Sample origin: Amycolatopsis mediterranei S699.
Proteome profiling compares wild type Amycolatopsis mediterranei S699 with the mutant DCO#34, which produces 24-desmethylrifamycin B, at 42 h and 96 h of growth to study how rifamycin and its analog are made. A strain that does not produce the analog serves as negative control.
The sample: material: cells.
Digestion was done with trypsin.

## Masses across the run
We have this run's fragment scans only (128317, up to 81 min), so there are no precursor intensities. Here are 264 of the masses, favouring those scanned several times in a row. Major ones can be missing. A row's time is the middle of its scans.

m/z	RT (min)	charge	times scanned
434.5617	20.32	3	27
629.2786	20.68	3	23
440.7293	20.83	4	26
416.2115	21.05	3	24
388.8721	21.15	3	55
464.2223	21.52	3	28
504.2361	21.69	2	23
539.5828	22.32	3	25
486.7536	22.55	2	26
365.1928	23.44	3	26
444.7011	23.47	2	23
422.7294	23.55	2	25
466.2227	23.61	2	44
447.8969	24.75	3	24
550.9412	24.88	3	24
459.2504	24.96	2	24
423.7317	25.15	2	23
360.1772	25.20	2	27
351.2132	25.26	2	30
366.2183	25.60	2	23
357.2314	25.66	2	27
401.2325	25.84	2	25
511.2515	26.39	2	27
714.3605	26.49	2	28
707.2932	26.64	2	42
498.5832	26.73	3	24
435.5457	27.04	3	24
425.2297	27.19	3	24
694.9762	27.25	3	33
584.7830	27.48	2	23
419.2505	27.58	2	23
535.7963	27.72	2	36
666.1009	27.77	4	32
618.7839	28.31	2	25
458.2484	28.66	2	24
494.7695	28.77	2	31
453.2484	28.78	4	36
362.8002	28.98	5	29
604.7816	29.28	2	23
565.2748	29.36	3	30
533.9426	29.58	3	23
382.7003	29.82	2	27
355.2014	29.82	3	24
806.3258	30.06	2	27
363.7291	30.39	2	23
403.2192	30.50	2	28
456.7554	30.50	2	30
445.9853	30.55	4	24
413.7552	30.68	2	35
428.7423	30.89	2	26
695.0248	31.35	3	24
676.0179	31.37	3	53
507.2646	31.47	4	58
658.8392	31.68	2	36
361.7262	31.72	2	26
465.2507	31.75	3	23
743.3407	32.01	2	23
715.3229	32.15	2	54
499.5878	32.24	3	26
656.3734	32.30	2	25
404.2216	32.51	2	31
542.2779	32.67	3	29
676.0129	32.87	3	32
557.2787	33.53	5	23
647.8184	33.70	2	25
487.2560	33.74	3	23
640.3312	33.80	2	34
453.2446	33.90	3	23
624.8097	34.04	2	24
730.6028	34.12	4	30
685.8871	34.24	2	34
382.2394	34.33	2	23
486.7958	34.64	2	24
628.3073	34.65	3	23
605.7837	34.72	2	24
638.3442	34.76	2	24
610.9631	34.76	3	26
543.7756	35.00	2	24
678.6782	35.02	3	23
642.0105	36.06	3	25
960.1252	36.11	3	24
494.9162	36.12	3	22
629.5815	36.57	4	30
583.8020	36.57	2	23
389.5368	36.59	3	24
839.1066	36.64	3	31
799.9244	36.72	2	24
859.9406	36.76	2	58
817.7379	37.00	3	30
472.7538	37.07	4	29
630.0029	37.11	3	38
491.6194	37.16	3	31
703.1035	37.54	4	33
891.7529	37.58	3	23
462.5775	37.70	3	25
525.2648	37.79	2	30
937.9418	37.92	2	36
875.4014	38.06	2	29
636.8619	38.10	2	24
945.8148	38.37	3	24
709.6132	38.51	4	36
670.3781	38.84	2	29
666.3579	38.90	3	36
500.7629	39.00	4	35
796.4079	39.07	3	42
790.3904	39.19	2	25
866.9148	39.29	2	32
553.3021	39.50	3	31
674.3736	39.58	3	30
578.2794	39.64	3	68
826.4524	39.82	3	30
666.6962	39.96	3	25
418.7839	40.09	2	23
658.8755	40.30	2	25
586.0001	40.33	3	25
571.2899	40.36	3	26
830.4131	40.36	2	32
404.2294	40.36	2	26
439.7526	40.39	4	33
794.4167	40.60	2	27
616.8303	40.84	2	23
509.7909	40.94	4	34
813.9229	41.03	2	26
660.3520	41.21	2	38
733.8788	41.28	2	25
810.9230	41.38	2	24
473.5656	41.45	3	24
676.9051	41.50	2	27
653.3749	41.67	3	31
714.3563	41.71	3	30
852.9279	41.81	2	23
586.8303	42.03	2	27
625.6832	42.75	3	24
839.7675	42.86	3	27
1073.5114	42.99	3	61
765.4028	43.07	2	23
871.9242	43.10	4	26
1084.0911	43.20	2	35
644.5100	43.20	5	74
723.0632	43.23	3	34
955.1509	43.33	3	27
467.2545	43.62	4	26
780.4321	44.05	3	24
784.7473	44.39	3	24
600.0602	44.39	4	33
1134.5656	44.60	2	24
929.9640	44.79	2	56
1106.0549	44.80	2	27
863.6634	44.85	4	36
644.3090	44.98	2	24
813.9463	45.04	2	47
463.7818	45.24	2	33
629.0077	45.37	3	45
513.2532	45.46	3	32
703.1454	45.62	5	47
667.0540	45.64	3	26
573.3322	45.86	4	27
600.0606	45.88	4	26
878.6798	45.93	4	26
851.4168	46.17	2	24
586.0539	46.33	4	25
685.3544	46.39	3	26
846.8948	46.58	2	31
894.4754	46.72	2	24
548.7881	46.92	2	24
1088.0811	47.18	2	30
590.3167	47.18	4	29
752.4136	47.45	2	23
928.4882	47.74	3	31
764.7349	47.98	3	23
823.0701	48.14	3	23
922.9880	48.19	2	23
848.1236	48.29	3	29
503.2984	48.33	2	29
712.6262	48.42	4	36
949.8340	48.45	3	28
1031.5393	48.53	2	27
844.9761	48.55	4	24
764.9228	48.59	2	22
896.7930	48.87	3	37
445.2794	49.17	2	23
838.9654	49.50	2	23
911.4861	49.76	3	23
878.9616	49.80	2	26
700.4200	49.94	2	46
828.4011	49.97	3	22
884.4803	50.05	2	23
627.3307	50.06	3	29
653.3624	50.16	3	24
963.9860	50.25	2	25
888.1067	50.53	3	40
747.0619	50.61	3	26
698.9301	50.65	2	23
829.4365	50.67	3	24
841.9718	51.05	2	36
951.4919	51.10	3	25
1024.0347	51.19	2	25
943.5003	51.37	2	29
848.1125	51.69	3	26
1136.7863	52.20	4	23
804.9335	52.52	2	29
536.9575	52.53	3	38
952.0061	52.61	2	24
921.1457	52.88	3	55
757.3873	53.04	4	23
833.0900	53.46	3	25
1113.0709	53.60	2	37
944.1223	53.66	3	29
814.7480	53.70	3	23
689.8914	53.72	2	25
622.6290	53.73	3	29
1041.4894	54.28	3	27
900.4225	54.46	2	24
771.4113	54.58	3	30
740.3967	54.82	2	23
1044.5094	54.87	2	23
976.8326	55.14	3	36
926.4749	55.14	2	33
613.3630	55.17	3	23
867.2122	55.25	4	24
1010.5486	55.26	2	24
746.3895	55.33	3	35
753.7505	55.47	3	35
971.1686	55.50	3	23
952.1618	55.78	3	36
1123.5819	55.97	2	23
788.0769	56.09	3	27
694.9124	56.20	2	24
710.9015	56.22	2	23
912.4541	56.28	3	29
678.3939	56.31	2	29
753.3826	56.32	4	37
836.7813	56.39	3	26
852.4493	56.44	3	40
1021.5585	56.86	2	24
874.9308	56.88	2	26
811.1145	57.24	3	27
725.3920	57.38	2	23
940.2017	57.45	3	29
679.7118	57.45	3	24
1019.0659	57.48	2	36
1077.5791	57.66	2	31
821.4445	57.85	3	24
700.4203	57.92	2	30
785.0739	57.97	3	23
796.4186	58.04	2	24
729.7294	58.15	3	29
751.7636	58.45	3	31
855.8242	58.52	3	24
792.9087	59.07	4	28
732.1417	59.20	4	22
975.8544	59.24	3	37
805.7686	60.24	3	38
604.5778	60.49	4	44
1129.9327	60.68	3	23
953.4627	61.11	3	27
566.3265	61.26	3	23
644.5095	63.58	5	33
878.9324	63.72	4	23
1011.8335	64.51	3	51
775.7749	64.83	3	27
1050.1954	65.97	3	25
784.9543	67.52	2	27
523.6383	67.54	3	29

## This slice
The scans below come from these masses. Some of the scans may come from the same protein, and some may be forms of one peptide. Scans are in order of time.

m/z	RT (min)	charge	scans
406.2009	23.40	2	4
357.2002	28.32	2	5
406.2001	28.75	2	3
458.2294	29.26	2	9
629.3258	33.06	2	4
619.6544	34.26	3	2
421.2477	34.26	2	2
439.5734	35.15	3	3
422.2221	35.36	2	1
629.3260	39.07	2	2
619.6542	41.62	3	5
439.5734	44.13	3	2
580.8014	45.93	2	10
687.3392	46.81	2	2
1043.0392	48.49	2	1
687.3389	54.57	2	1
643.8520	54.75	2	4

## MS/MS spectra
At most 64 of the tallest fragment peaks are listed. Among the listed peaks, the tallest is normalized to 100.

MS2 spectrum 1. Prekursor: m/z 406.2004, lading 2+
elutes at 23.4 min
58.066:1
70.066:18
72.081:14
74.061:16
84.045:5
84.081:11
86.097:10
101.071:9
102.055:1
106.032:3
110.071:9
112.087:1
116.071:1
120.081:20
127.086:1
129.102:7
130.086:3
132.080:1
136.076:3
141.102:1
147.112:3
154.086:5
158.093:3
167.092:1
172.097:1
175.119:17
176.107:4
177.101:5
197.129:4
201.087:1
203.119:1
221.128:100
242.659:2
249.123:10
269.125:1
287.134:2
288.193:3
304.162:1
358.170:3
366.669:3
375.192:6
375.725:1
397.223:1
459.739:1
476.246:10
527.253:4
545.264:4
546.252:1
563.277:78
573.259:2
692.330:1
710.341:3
Leading candidate: TFSTAER
Est. probability: 99%
Fragment matches: 74.061: a(1), 84.045: imm. E-H2O, 102.055: imm. E, 112.087: imm. R-NH3, 120.081: imm. F, 158.093: y(1)-NH3, 175.119: y(1), 201.087: internal AE, 221.128: a(2), 249.123: b(2), 287.134: y(2)-NH3, 304.162: y(2), 358.170: y(3)-NH3, 476.246: y(4), 545.264: y(5)-H2O, 546.252: y(5)-NH3, 563.277: y(5), 692.330: y(6)-H2O, 710.341: y(6)

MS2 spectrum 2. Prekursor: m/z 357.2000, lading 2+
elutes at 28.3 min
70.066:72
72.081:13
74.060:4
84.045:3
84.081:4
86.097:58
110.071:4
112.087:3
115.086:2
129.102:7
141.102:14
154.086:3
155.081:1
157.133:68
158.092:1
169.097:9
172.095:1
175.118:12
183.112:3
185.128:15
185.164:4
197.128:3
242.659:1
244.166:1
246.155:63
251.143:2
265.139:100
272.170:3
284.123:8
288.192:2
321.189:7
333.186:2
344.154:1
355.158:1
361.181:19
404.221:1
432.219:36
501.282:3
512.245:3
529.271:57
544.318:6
Leading candidate: ALPADAR
Est. probability: 90%
Fragment matches: 70.066: imm. P, 86.097: imm. L/I, 112.087: imm. R-NH3, 141.102: internal PA-CO, 157.133: a(2), 158.092: y(1)-NH3, 169.097: internal PA, 175.118: y(1), 185.128: b(2), 246.155: y(2), 265.139: y(5)++, 284.123: internal PAD, 344.154: y(3)-NH3, 355.158: internal PADA, 361.181: y(3), 432.219: y(4), 512.245: y(5)-NH3, 529.271: y(5)

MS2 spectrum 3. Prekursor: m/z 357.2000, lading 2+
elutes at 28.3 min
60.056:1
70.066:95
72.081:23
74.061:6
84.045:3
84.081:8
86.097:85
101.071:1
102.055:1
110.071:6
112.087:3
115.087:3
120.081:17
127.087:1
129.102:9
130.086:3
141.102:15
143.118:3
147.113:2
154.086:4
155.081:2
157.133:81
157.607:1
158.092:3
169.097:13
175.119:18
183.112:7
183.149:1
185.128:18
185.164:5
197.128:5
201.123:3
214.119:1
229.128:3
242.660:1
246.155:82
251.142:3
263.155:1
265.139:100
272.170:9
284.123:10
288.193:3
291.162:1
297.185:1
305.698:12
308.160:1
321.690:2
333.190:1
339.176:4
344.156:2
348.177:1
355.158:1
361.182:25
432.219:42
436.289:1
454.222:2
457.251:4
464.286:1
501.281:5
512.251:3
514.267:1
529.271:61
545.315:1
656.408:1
The same precursor as scan 2 and at about the same time. Shared peaks include that scan's b(2), y(1), y(2), y(3), y(4), y(5) and y(5)++.
Leading candidate: ALPADAR
Est. probability: 90%
Fragment matches: 70.066: imm. P, 86.097: imm. L/I, 112.087: imm. R-NH3, 141.102: internal PA-CO, 157.133: a(2), 158.092: y(1)-NH3, 169.097: internal PA, 175.119: y(1), 185.128: b(2), 229.128: y(2)-NH3, 246.155: y(2), 265.139: y(5)++, 284.123: internal PAD, 344.156: y(3)-NH3, 355.158: internal PADA, 361.182: y(3), 432.219: y(4), 529.271: y(5)

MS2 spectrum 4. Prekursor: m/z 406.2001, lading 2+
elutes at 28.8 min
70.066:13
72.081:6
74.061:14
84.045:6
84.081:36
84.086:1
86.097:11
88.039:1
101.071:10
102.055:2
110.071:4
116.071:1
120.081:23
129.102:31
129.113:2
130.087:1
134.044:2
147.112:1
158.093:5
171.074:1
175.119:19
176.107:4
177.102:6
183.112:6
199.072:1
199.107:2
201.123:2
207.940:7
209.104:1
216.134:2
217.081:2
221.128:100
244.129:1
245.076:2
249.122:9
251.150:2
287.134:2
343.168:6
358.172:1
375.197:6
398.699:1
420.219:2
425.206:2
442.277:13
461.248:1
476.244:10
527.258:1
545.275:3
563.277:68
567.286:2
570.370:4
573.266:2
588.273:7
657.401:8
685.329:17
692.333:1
The same precursor as scan 1, but 5 min later. The peaks in common include that scan's b(2), y(1), y(4) and y(5).
Leading candidate: TFSTAER
Est. probability: 98%
Fragment matches: 74.061: a(1), 84.045: imm. E-H2O, 102.055: imm. E, 120.081: imm. F, 129.113: imm. R, 158.093: y(1)-NH3, 175.119: y(1), 221.128: a(2), 249.122: b(2), 287.134: y(2)-NH3, 358.172: y(3)-NH3, 375.197: y(3), 476.244: y(4), 563.277: y(5), 692.333: y(6)-H2O

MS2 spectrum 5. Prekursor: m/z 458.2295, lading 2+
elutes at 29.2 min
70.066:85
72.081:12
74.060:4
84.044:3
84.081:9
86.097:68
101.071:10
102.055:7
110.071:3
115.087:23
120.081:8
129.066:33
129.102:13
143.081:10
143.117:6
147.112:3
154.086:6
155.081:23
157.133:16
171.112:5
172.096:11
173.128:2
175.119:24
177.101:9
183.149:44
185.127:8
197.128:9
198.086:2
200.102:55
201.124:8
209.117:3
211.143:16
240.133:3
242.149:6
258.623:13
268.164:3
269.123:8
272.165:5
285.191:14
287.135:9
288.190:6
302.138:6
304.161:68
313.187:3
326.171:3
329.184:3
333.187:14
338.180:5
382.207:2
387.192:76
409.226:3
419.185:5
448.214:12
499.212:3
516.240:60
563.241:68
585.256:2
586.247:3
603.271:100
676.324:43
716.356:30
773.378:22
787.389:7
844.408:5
Leading candidate: AGALSPDER
Est. probability: 99%
Fragment matches: 70.066: imm. P, 84.044: imm. E-H2O, 86.097: imm. L/I, 101.071: a(2), 102.055: imm. E, 129.066: b(2), 157.133: internal AL-CO, 173.128: internal LS-CO, 175.119: y(1), 185.127: internal AL, 200.102: b(3), 201.124: internal LS, 242.149: internal GAL, 258.623: y(4)++, 285.191: a(4), 287.135: y(2)-NH3, 302.138: y(5)++, 304.161: y(2), 313.187: b(4), 329.184: internal GALS, 382.207: b(5)-H2O, 419.185: y(3), 499.212: y(4)-NH3, 516.240: y(4), 585.256: y(5)-H2O, 586.247: y(5)-NH3, 603.271: y(5), 716.356: y(6), 787.389: y(7), 844.408: y(8)
Probably mixed in: AAPLDDASR, charge 2, m/z 458.23; its peaks: 143.081: b(2), 240.133: b(3), 333.187: y(3), 448.214: y(4), 563.241: y(5), 676.324: y(6), 773.378: y(7)

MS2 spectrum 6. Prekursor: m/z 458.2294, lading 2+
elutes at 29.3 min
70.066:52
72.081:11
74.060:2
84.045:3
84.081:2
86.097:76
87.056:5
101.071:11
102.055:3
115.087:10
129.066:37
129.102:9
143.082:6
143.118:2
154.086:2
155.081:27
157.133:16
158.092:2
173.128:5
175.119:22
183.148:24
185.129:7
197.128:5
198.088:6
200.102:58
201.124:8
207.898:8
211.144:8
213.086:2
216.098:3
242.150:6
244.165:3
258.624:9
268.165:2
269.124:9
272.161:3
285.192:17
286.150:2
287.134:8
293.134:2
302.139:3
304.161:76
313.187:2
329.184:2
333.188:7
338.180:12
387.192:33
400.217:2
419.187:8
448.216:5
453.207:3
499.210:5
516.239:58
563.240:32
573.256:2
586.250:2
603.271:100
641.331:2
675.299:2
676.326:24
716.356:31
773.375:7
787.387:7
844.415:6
Same precursor as scan 5 and at about the same time. The peaks in common include scan 5's y(3), y(4), y(4)++, y(5), y(5)++, y(6), y(7) and y(8).
Leading candidate: AGALSPDER
Est. probability: 99%
Fragment matches: 70.066: imm. P, 84.045: imm. E-H2O, 86.097: imm. L/I, 101.071: a(2), 102.055: imm. E, 129.066: b(2), 157.133: internal AL-CO, 158.092: y(1)-NH3, 173.128: internal LS-CO, 175.119: y(1), 185.129: internal AL, 200.102: b(3), 201.124: internal LS, 213.086: internal PD, 242.150: internal GAL, 258.624: y(4)++, 272.161: internal ALS, 285.192: a(4), 286.150: y(2)-H2O, 287.134: y(2)-NH3, 293.134: y(5)-H2O++, 302.139: y(5)++, 304.161: y(2), 313.187: b(4), 329.184: internal GALS, 400.217: b(5), 419.187: y(3), 499.210: y(4)-NH3, 516.239: y(4), 586.250: y(5)-NH3, 603.271: y(5), 716.356: y(6), 787.387: y(7), 844.415: y(8)
Probably mixed in: AAPLDDASR, charge 2, m/z 458.23; its peaks: 143.082: b(2), 333.188: y(3), 448.216: y(4), 563.240: y(5), 676.326: y(6), 773.375: y(7)

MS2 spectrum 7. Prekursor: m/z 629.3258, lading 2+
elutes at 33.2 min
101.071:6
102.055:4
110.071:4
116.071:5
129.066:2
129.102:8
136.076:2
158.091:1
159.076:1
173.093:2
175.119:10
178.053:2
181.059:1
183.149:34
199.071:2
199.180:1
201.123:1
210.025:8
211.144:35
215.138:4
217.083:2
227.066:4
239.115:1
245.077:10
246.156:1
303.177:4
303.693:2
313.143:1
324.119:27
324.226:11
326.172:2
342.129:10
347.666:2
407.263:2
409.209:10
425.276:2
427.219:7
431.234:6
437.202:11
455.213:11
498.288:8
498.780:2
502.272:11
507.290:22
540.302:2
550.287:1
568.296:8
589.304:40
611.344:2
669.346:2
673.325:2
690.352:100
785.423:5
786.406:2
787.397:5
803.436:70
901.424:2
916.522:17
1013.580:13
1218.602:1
Leading candidate: EDPLLTSAQQR
Est. probability: 99%
Fragment matches: 101.071: imm. Q, 102.055: a(1), 158.091: y(1)-NH3, 159.076: internal SA, 175.119: y(1), 183.149: internal PL-CO, 211.144: internal PL, 215.138: internal LT, 217.083: a(2), 227.066: b(2)-H2O, 245.077: b(2), 303.177: y(2), 324.119: b(3)-H2O, 324.226: internal PLL, 326.172: internal DPL, 342.129: b(3), 425.276: internal PLLT, 427.219: a(4), 431.234: y(3), 437.202: b(4)-H2O, 455.213: b(4), 498.288: y(9)-H2O++, 498.780: y(9)-NH3++, 502.272: y(4), 507.290: y(9)++, 540.302: a(5), 550.287: b(5)-H2O, 568.296: b(5), 589.304: y(5), 669.346: b(6), 673.325: y(6)-NH3, 690.352: y(6), 785.423: y(7)-H2O, 786.406: y(7)-NH3, 803.436: y(7), 916.522: y(8), 1013.580: y(9)

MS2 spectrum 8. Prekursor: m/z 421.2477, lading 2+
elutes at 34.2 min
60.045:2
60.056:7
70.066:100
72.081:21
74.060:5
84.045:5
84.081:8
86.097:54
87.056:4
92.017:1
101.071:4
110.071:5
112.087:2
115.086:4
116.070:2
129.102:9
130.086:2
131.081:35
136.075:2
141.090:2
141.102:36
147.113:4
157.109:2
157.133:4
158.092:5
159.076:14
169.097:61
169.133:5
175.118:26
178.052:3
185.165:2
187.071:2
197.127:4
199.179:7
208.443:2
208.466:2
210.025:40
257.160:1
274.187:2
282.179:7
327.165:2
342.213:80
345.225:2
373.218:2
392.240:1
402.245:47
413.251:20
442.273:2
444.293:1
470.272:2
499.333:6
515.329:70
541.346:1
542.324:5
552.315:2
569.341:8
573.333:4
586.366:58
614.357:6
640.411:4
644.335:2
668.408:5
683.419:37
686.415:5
Leading candidate: SAPAIGAVR
Est. probability: 99%
Fragment matches: 60.045: a(1), 70.066: imm. P, 72.081: imm. V, 86.097: imm. L/I, 112.087: imm. R-NH3, 131.081: a(2), 141.102: internal AP-CO, 157.109: y(1)-H2O, 158.092: y(1)-NH3, 159.076: b(2), 169.097: internal AP, 175.118: y(1), 257.160: y(2)-NH3, 274.187: y(2), 282.179: internal PAI, 327.165: b(4), 342.213: y(7)++, 345.225: y(3), 402.245: y(4), 515.329: y(5), 569.341: y(6)-NH3, 586.366: y(6), 683.419: y(7)

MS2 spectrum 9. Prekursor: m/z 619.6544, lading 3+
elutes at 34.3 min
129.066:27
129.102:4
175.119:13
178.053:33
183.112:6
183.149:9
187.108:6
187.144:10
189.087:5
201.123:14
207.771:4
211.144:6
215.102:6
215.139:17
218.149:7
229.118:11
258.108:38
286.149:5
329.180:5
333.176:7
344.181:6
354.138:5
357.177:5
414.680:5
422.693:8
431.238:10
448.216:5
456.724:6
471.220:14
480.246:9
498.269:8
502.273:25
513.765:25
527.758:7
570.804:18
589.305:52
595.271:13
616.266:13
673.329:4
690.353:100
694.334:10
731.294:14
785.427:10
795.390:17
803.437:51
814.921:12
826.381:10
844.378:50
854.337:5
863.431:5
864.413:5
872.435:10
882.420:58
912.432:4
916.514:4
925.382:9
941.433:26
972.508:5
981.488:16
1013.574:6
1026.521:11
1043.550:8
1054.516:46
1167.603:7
Relative to scan 7, the neutral mass is about 599.30 Da heavier. The peaks in common include that scan's y(1), y(3), y(4), y(5), y(6), y(7), y(8) and y(9). Shifted by that mass: scan 7's b(2) to 844.378 (b(7) here), b(3) to 941.433 (b(8) here), b(4) to 1054.516 (b(9) here), b(5) to 1167.603 (b(10) here).
Leading candidate: IDTNREDPLLTSAQQR
Est. probability: 99%
Fragment matches: 175.119: y(1), 183.149: internal PL-CO, 187.144: internal LT-CO, 189.087: internal TS, 201.123: a(2), 211.144: internal PL, 215.139: internal LT, 229.118: b(2), 286.149: y(2)-NH3, 422.693: b(7)++, 431.238: y(3), 471.220: b(8)++, 502.273: y(4), 527.758: b(9)++, 589.305: y(5), 673.329: y(6)-NH3, 690.353: y(6), 785.427: y(7)-H2O, 803.437: y(7), 814.921: y(14)++, 844.378: b(7), 863.431: y(15)-H2O++, 872.435: y(15)++, 916.514: y(8), 941.433: b(8), 1013.574: y(9), 1026.521: a(9), 1054.516: b(9), 1167.603: b(10)

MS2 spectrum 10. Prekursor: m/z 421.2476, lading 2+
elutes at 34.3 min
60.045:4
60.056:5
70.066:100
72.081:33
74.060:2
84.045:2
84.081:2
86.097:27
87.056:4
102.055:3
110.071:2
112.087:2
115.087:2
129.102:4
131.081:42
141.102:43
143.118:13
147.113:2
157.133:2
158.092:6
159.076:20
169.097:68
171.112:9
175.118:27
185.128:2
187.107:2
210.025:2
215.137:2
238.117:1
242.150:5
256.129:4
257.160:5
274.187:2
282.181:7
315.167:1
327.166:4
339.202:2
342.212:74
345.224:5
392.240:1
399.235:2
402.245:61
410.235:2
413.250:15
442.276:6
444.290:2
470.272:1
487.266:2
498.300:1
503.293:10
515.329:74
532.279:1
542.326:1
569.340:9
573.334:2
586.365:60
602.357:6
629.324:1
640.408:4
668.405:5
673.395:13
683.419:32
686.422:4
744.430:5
The same precursor as scan 8 and at about the same time. The peaks in common include that scan's y(1), y(2), y(3), y(4), y(5), y(6), y(7) and y(7)++.
Leading candidate: SAPAIGAVR
Est. probability: 99%
Fragment matches: 60.045: a(1), 70.066: imm. P, 72.081: imm. V, 86.097: imm. L/I, 112.087: imm. R-NH3, 131.081: a(2), 141.102: internal AP-CO, 143.118: internal IG-CO, 157.133: internal AI-CO, 158.092: y(1)-NH3, 159.076: b(2), 169.097: internal AP, 171.112: internal IG, 175.118: y(1), 185.128: internal AI, 238.117: b(3)-H2O, 242.150: internal AIG, 256.129: b(3), 257.160: y(2)-NH3, 274.187: y(2), 282.181: internal PAI, 327.166: b(4), 339.202: internal PAIG, 342.212: y(7)++, 345.224: y(3), 402.245: y(4), 410.235: internal PAIGA, 498.300: y(5)-NH3, 515.329: y(5), 569.340: y(6)-NH3, 586.365: y(6), 683.419: y(7)

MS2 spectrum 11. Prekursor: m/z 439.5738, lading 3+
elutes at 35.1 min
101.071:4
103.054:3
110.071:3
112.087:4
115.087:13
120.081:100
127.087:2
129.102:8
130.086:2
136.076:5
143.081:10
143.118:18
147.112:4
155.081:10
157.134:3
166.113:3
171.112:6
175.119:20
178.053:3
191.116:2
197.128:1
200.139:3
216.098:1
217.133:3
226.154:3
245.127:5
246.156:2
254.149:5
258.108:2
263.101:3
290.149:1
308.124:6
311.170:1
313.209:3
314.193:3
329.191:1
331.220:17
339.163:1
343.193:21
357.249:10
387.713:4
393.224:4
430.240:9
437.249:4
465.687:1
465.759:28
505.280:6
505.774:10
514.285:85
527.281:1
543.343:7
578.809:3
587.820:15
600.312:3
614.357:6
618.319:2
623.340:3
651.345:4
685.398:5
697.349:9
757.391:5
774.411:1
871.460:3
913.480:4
Leading candidate: AAFPGVSQIDRR
Est. probability: 99%
Fragment matches: 101.071: imm. Q, 112.087: imm. R-NH3, 115.087: a(2), 120.081: imm. F, 127.087: internal PG-CO, 143.081: b(2), 155.081: internal PG, 166.113: y(2)++, 175.119: y(1), 216.098: internal SQ, 217.133: internal FP-CO, 245.127: internal FP, 254.149: internal PGV, 290.149: b(3), 313.209: y(2)-H2O, 314.193: y(2)-NH3, 331.220: y(2), 343.193: y(9)+++, 387.713: y(6)++, 437.249: y(7)++, 465.759: y(8)++, 505.280: y(9)-H2O++, 505.774: y(9)-NH3++, 514.285: y(9)++, 578.809: y(10)-H2O++, 587.820: y(10)++, 623.340: y(11)++, 757.391: y(6)-NH3, 871.460: b(9), 913.480: y(8)-NH3

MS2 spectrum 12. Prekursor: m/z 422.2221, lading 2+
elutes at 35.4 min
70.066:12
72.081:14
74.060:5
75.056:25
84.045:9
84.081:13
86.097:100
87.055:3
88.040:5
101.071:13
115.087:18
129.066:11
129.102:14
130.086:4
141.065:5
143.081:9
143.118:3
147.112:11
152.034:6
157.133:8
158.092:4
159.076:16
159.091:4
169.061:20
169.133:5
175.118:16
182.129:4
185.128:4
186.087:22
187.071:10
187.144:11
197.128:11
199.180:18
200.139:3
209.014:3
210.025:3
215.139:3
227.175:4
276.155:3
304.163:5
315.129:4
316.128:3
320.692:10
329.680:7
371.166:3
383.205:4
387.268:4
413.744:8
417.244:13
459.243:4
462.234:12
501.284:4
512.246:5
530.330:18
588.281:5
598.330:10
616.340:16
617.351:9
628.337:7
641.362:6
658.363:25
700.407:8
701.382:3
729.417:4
Leading candidate: GQPVWEK
Est. probability: 90%
Fragment matches: 70.066: imm. P, 72.081: imm. V, 84.045: imm. E-H2O, 84.081: imm. K-NH3, 101.071: imm. Q, 129.102: y(1)-H2O, 130.086: y(1)-NH3, 147.112: y(1), 158.092: a(2), 159.091: imm. W, 169.061: b(2)-NH3, 186.087: b(2), 276.155: y(2), 329.680: y(5)++, 383.205: internal PVW, 462.234: y(3), 512.246: internal PVWE

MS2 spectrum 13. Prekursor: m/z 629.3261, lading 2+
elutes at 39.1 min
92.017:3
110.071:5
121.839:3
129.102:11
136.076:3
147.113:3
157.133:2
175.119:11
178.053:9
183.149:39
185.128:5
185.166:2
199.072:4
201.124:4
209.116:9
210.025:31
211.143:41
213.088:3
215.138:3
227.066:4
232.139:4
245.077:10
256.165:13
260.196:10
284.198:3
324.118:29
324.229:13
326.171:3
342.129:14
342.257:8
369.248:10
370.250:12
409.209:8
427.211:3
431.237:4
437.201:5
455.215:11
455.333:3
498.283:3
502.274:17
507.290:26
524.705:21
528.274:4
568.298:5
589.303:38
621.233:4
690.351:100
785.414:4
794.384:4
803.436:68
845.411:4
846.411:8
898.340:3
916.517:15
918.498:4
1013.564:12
Same precursor as scan 7, but 6 min later. Recurring here: scan 7's y(3), y(4), y(5), y(6), y(7), y(8), y(9) and y(9)++.
Leading candidate: EDPLLTSAQQR
Est. probability: 99%
Fragment matches: 175.119: y(1), 183.149: internal PL-CO, 211.143: internal PL, 213.088: internal DP, 215.138: internal LT, 227.066: b(2)-H2O, 245.077: b(2), 324.118: b(3)-H2O, 324.229: internal PLL, 326.171: internal DPL, 342.129: b(3), 431.237: y(3), 437.201: b(4)-H2O, 455.215: b(4), 498.283: y(9)-H2O++, 502.274: y(4), 507.290: y(9)++, 568.298: b(5), 589.303: y(5), 690.351: y(6), 803.436: y(7), 916.517: y(8), 1013.564: y(9)

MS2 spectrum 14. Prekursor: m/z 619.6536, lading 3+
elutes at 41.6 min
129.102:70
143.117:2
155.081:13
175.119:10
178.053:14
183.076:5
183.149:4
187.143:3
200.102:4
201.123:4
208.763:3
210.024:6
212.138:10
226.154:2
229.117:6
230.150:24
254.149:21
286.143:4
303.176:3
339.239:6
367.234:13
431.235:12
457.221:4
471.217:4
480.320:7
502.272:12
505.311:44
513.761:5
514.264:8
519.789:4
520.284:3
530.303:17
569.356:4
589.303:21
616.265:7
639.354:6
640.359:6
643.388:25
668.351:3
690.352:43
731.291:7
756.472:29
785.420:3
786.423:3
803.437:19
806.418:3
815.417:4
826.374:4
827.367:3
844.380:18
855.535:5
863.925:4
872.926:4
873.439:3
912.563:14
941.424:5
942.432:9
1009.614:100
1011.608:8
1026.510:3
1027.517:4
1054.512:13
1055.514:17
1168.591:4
The same precursor as scan 9, but 7 min later. Shared peaks include scan 9's b(8)++, b(9), y(1), y(3), y(4), y(5), y(6) and y(7).
Leading candidate: IDTNREDPLLTSAQQR
Est. probability: 99%
Fragment matches: 175.119: y(1), 201.123: a(2), 229.117: b(2), 303.176: y(2), 431.235: y(3), 471.217: b(8)++, 502.272: y(4), 589.303: y(5), 690.352: y(6), 785.420: y(7)-H2O, 803.437: y(7), 826.374: b(7)-H2O, 844.380: b(7), 863.925: y(15)-NH3++, 941.424: b(8), 1054.512: b(9)

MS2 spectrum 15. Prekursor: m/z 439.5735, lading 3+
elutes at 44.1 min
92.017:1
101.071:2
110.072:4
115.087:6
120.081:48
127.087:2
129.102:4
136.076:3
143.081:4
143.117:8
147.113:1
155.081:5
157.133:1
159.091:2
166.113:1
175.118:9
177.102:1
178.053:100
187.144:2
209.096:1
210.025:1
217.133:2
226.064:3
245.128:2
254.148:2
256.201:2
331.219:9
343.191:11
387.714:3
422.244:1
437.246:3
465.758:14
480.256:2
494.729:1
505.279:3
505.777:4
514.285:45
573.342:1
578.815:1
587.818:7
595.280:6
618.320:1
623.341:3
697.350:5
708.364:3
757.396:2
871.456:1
The same precursor as scan 11, but 9 min later. Recurring here: that scan's y(2)++, y(6)++, y(7)++, y(8)++, y(9)++, y(9)+++, y(10)++ and y(11)++.
Leading candidate: AAFPGVSQIDRR
Est. probability: 99%
Fragment matches: 101.071: imm. Q, 115.087: a(2), 120.081: imm. F, 127.087: internal PG-CO, 143.081: b(2), 155.081: internal PG, 166.113: y(2)++, 175.118: y(1), 217.133: internal FP-CO, 245.128: internal FP, 254.148: internal PGV, 331.219: y(2), 343.191: y(9)+++, 387.714: y(6)++, 437.246: y(7)++, 465.758: y(8)++, 505.279: y(9)-H2O++, 514.285: y(9)++, 578.815: y(10)-H2O++, 587.818: y(10)++, 623.341: y(11)++, 757.396: y(6)-NH3

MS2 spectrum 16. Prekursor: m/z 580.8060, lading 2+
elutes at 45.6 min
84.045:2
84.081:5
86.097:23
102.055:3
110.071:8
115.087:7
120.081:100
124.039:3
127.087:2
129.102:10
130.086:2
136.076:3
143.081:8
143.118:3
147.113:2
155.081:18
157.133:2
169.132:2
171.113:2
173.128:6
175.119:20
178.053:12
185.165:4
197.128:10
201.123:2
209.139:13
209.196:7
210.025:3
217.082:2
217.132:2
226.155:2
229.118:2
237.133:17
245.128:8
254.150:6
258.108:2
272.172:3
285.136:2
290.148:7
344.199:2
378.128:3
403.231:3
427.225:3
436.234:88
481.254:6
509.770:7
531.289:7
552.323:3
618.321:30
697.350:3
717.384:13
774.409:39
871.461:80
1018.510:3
Relative to scan 15, this peptide measures about 156.10 Da lighter. The peaks in common include that scan's b(2) and y(1). Shifted by that mass, divided by the ion's charge: that scan's y(9)++ to 436.234 (y(8)++ here), y(10)++ to 509.770 (y(9)++ here).
Leading candidate: AAFPGVSQIDR
Est. probability: 99%
Fragment matches: 84.045: imm. Q-NH3, 86.097: imm. L/I, 115.087: a(2), 120.081: imm. F, 127.087: internal PG-CO, 143.081: b(2), 155.081: internal PG, 175.119: y(1), 201.123: internal ID-CO, 217.132: internal FP-CO, 229.118: internal ID, 245.128: internal FP, 254.150: internal PGV, 290.148: b(3), 403.231: y(3), 427.225: y(8)-H2O++, 436.234: y(8)++, 509.770: y(9)++, 531.289: y(4), 618.321: y(5), 717.384: y(6), 774.409: y(7), 871.461: b(9)

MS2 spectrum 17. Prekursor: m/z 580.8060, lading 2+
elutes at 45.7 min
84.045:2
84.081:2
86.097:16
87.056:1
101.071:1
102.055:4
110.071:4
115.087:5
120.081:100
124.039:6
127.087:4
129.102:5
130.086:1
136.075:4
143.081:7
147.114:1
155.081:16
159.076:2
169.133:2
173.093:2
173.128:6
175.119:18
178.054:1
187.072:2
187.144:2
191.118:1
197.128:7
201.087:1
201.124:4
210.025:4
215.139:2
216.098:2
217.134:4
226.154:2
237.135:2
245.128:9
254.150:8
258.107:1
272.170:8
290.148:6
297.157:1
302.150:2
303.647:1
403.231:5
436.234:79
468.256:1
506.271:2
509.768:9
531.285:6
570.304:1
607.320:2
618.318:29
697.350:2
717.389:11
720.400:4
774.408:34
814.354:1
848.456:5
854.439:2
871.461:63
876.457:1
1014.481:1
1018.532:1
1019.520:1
Same precursor as scan 16 and at about the same time. Recurring here: scan 16's y(1), y(3), y(4), y(5), y(6), y(7), y(8)++ and y(9)++.
Leading candidate: AAFPGVSQIDR
Est. probability: 99%
Fragment matches: 84.045: imm. Q-NH3, 86.097: imm. L/I, 101.071: imm. Q, 115.087: a(2), 120.081: imm. F, 127.087: internal PG-CO, 143.081: b(2), 155.081: internal PG, 175.119: y(1), 216.098: internal SQ, 217.134: internal FP-CO, 245.128: internal FP, 254.150: internal PGV, 290.148: b(3), 302.150: internal FPG, 403.231: y(3), 436.234: y(8)++, 509.768: y(9)++, 531.285: y(4), 618.318: y(5), 717.389: y(6), 774.408: y(7), 854.439: b(9)-NH3, 871.461: b(9), 1018.532: y(9)

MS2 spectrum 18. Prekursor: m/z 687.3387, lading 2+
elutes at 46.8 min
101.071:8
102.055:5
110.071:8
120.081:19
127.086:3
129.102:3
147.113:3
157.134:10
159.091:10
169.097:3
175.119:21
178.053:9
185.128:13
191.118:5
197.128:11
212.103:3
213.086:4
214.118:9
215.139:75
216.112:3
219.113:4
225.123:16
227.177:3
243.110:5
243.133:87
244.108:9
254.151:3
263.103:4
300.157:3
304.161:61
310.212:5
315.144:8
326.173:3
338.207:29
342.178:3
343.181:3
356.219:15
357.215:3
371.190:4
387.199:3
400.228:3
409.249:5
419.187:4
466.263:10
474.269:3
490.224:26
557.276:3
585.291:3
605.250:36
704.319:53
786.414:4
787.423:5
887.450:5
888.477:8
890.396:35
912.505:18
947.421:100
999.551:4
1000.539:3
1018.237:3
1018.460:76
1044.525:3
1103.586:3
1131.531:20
Leading candidate: ELLAGWVDADER
Est. probability: 99%
Fragment matches: 102.055: a(1), 157.134: internal LA-CO, 159.091: imm. W, 175.119: y(1), 185.128: internal LA, 215.139: a(2), 216.112: internal GW-CO, 225.123: b(2)-H2O, 227.177: internal LL, 243.133: b(2), 244.108: internal GW, 304.161: y(2), 315.144: internal AGW, 338.207: b(3)-H2O, 356.219: b(3), 409.249: b(4)-H2O, 419.187: y(3), 466.263: b(5)-H2O, 490.224: y(4), 605.250: y(5), 704.319: y(6), 890.396: y(7), 947.421: y(8), 1018.460: y(9), 1131.531: y(10)

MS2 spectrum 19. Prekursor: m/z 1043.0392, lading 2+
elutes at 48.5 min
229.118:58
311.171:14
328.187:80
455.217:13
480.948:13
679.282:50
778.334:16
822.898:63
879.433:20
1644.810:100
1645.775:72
Leading candidate: EVVLPGGVSEVQLVTEC(cam)NR
Est. probability: 60%
Lower-ranked matches: anything else (confidence 40%)
Fragment matches: 229.118: b(2), 311.171: internal PGGV, 328.187: b(3), 679.282: y(5), 822.898: y(15)++, 879.433: y(16)++, 1644.810: y(15)

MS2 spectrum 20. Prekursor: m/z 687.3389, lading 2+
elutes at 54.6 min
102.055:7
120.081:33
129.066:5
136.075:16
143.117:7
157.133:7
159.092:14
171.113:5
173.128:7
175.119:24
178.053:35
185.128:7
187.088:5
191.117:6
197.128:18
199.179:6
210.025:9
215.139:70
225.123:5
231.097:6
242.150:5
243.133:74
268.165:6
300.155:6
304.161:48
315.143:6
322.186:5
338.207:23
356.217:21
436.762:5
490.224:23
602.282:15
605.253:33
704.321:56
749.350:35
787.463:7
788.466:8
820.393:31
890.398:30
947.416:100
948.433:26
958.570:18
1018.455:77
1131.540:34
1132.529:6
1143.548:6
Same precursor as scan 18, but 8 min later. The peaks in common include scan 18's y(2), y(4), y(5), y(6), y(7), y(8), y(9) and y(10).
Leading candidate: ELLAGWVDADER
Est. probability: 99%
Fragment matches: 102.055: a(1), 129.066: internal AG, 157.133: internal LA-CO, 159.092: imm. W, 175.119: y(1), 185.128: internal LA, 215.139: a(2), 225.123: b(2)-H2O, 242.150: internal LAG, 243.133: b(2), 304.161: y(2), 315.143: internal AGW, 338.207: b(3)-H2O, 356.217: b(3), 490.224: y(4), 605.253: y(5), 704.321: y(6), 890.398: y(7), 947.416: y(8), 1018.455: y(9), 1131.540: y(10)

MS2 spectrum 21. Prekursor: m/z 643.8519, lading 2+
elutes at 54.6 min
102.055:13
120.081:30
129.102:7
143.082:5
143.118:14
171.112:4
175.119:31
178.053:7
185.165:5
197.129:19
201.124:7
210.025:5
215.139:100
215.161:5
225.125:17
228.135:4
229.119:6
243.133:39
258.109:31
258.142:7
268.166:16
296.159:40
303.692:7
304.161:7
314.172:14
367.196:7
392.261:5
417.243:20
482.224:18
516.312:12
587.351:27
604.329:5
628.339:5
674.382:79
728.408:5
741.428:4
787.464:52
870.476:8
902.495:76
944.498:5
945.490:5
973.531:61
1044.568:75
Leading candidate: ELAADLSAVIER
Est. probability: 99%
Fragment matches: 102.055: a(1), 143.082: internal AA, 143.118: internal AV-CO, 171.112: internal AV, 175.119: y(1), 201.124: internal LS, 215.139: a(2), 225.125: b(2)-H2O, 229.119: internal DL, 243.133: b(2), 258.109: internal AAD, 258.142: internal SAV, 296.159: b(3)-H2O, 304.161: y(2), 314.172: b(3), 367.196: b(4)-H2O, 417.243: y(3), 482.224: b(5)-H2O, 516.312: y(4), 587.351: y(5), 674.382: y(6), 787.464: y(7), 902.495: y(8), 973.531: y(9), 1044.568: y(10)

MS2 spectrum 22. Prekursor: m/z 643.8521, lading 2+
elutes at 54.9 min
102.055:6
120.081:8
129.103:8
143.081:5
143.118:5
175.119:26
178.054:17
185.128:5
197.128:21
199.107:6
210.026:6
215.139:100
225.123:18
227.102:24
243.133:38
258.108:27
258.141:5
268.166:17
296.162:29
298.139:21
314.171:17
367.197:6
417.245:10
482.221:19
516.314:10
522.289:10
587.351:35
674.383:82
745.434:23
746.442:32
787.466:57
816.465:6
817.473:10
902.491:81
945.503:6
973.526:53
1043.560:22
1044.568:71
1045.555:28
Same precursor as scan 21 and at about the same time. Recurring here: that scan's y(3), y(4), y(5), y(6), y(7), y(8), y(9) and y(10).
Leading candidate: ELAADLSAVIER
Est. probability: 99%
Fragment matches: 102.055: a(1), 143.081: internal AA, 175.119: y(1), 185.128: internal LA, 215.139: a(2), 225.123: b(2)-H2O, 243.133: b(2), 258.108: internal AAD, 296.162: b(3)-H2O, 314.171: b(3), 367.197: b(4)-H2O, 417.245: y(3), 482.221: b(5)-H2O, 516.314: y(4), 587.351: y(5), 674.383: y(6), 787.466: y(7), 902.491: y(8), 973.526: y(9), 1044.568: y(10)

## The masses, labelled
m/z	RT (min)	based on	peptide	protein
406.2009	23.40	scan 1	TFSTAER	HNH endonuclease (A0A9R0PBN2)
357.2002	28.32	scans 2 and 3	ALPADAR	HNH endonuclease (A0A9R0PBN2)
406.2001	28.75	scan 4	TFSTAER	HNH endonuclease (A0A9R0PBN2)
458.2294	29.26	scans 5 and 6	AGALSPDER	HNH endonuclease (A0A9R0PBN2)
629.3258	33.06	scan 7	EDPLLTSAQQR	HNH endonuclease (A0A9R0PBN2)
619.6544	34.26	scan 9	IDTNREDPLLTSAQQR	HNH endonuclease (A0A9R0PBN2)
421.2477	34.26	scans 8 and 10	SAPAIGAVR	HNH endonuclease (A0A9R0PBN2)
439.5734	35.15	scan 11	AAFPGVSQIDRR	HNH endonuclease (A0A9R0PBN2)
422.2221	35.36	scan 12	GQPVWEK	HNH endonuclease (A0A9R0PBN2)
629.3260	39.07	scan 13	EDPLLTSAQQR	HNH endonuclease (A0A9R0PBN2)
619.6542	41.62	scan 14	IDTNREDPLLTSAQQR	HNH endonuclease (A0A9R0PBN2)
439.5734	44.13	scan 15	AAFPGVSQIDRR	HNH endonuclease (A0A9R0PBN2)
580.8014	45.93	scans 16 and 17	AAFPGVSQIDR	HNH endonuclease (A0A9R0PBN2)
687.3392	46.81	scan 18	ELLAGWVDADER	HNH endonuclease (A0A9R0PBN2)
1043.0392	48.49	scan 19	EVVLPGGVSEVQLVTEC(cam)NR (uncertain)	HNH endonuclease (A0A9R0PBN2), if the peptide is right
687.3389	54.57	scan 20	ELLAGWVDADER	HNH endonuclease (A0A9R0PBN2)
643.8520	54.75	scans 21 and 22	ELAADLSAVIER	HNH endonuclease (A0A9R0PBN2)

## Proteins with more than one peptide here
- Scans 1, 2, 3, 4, 5, 6, 7, 8, 9, 10, 11, 12, 13, 14, 15, 16, 17, 18, 20, 21 and 22: 11 peptides of HNH endonuclease (RAM_47330, A0A9R0PBN2). These scans cover residues 25-36, 47-62, 67-73, 81-89, 152-191 and 198-204 of its 214 residues. Scan 19 may belong here too.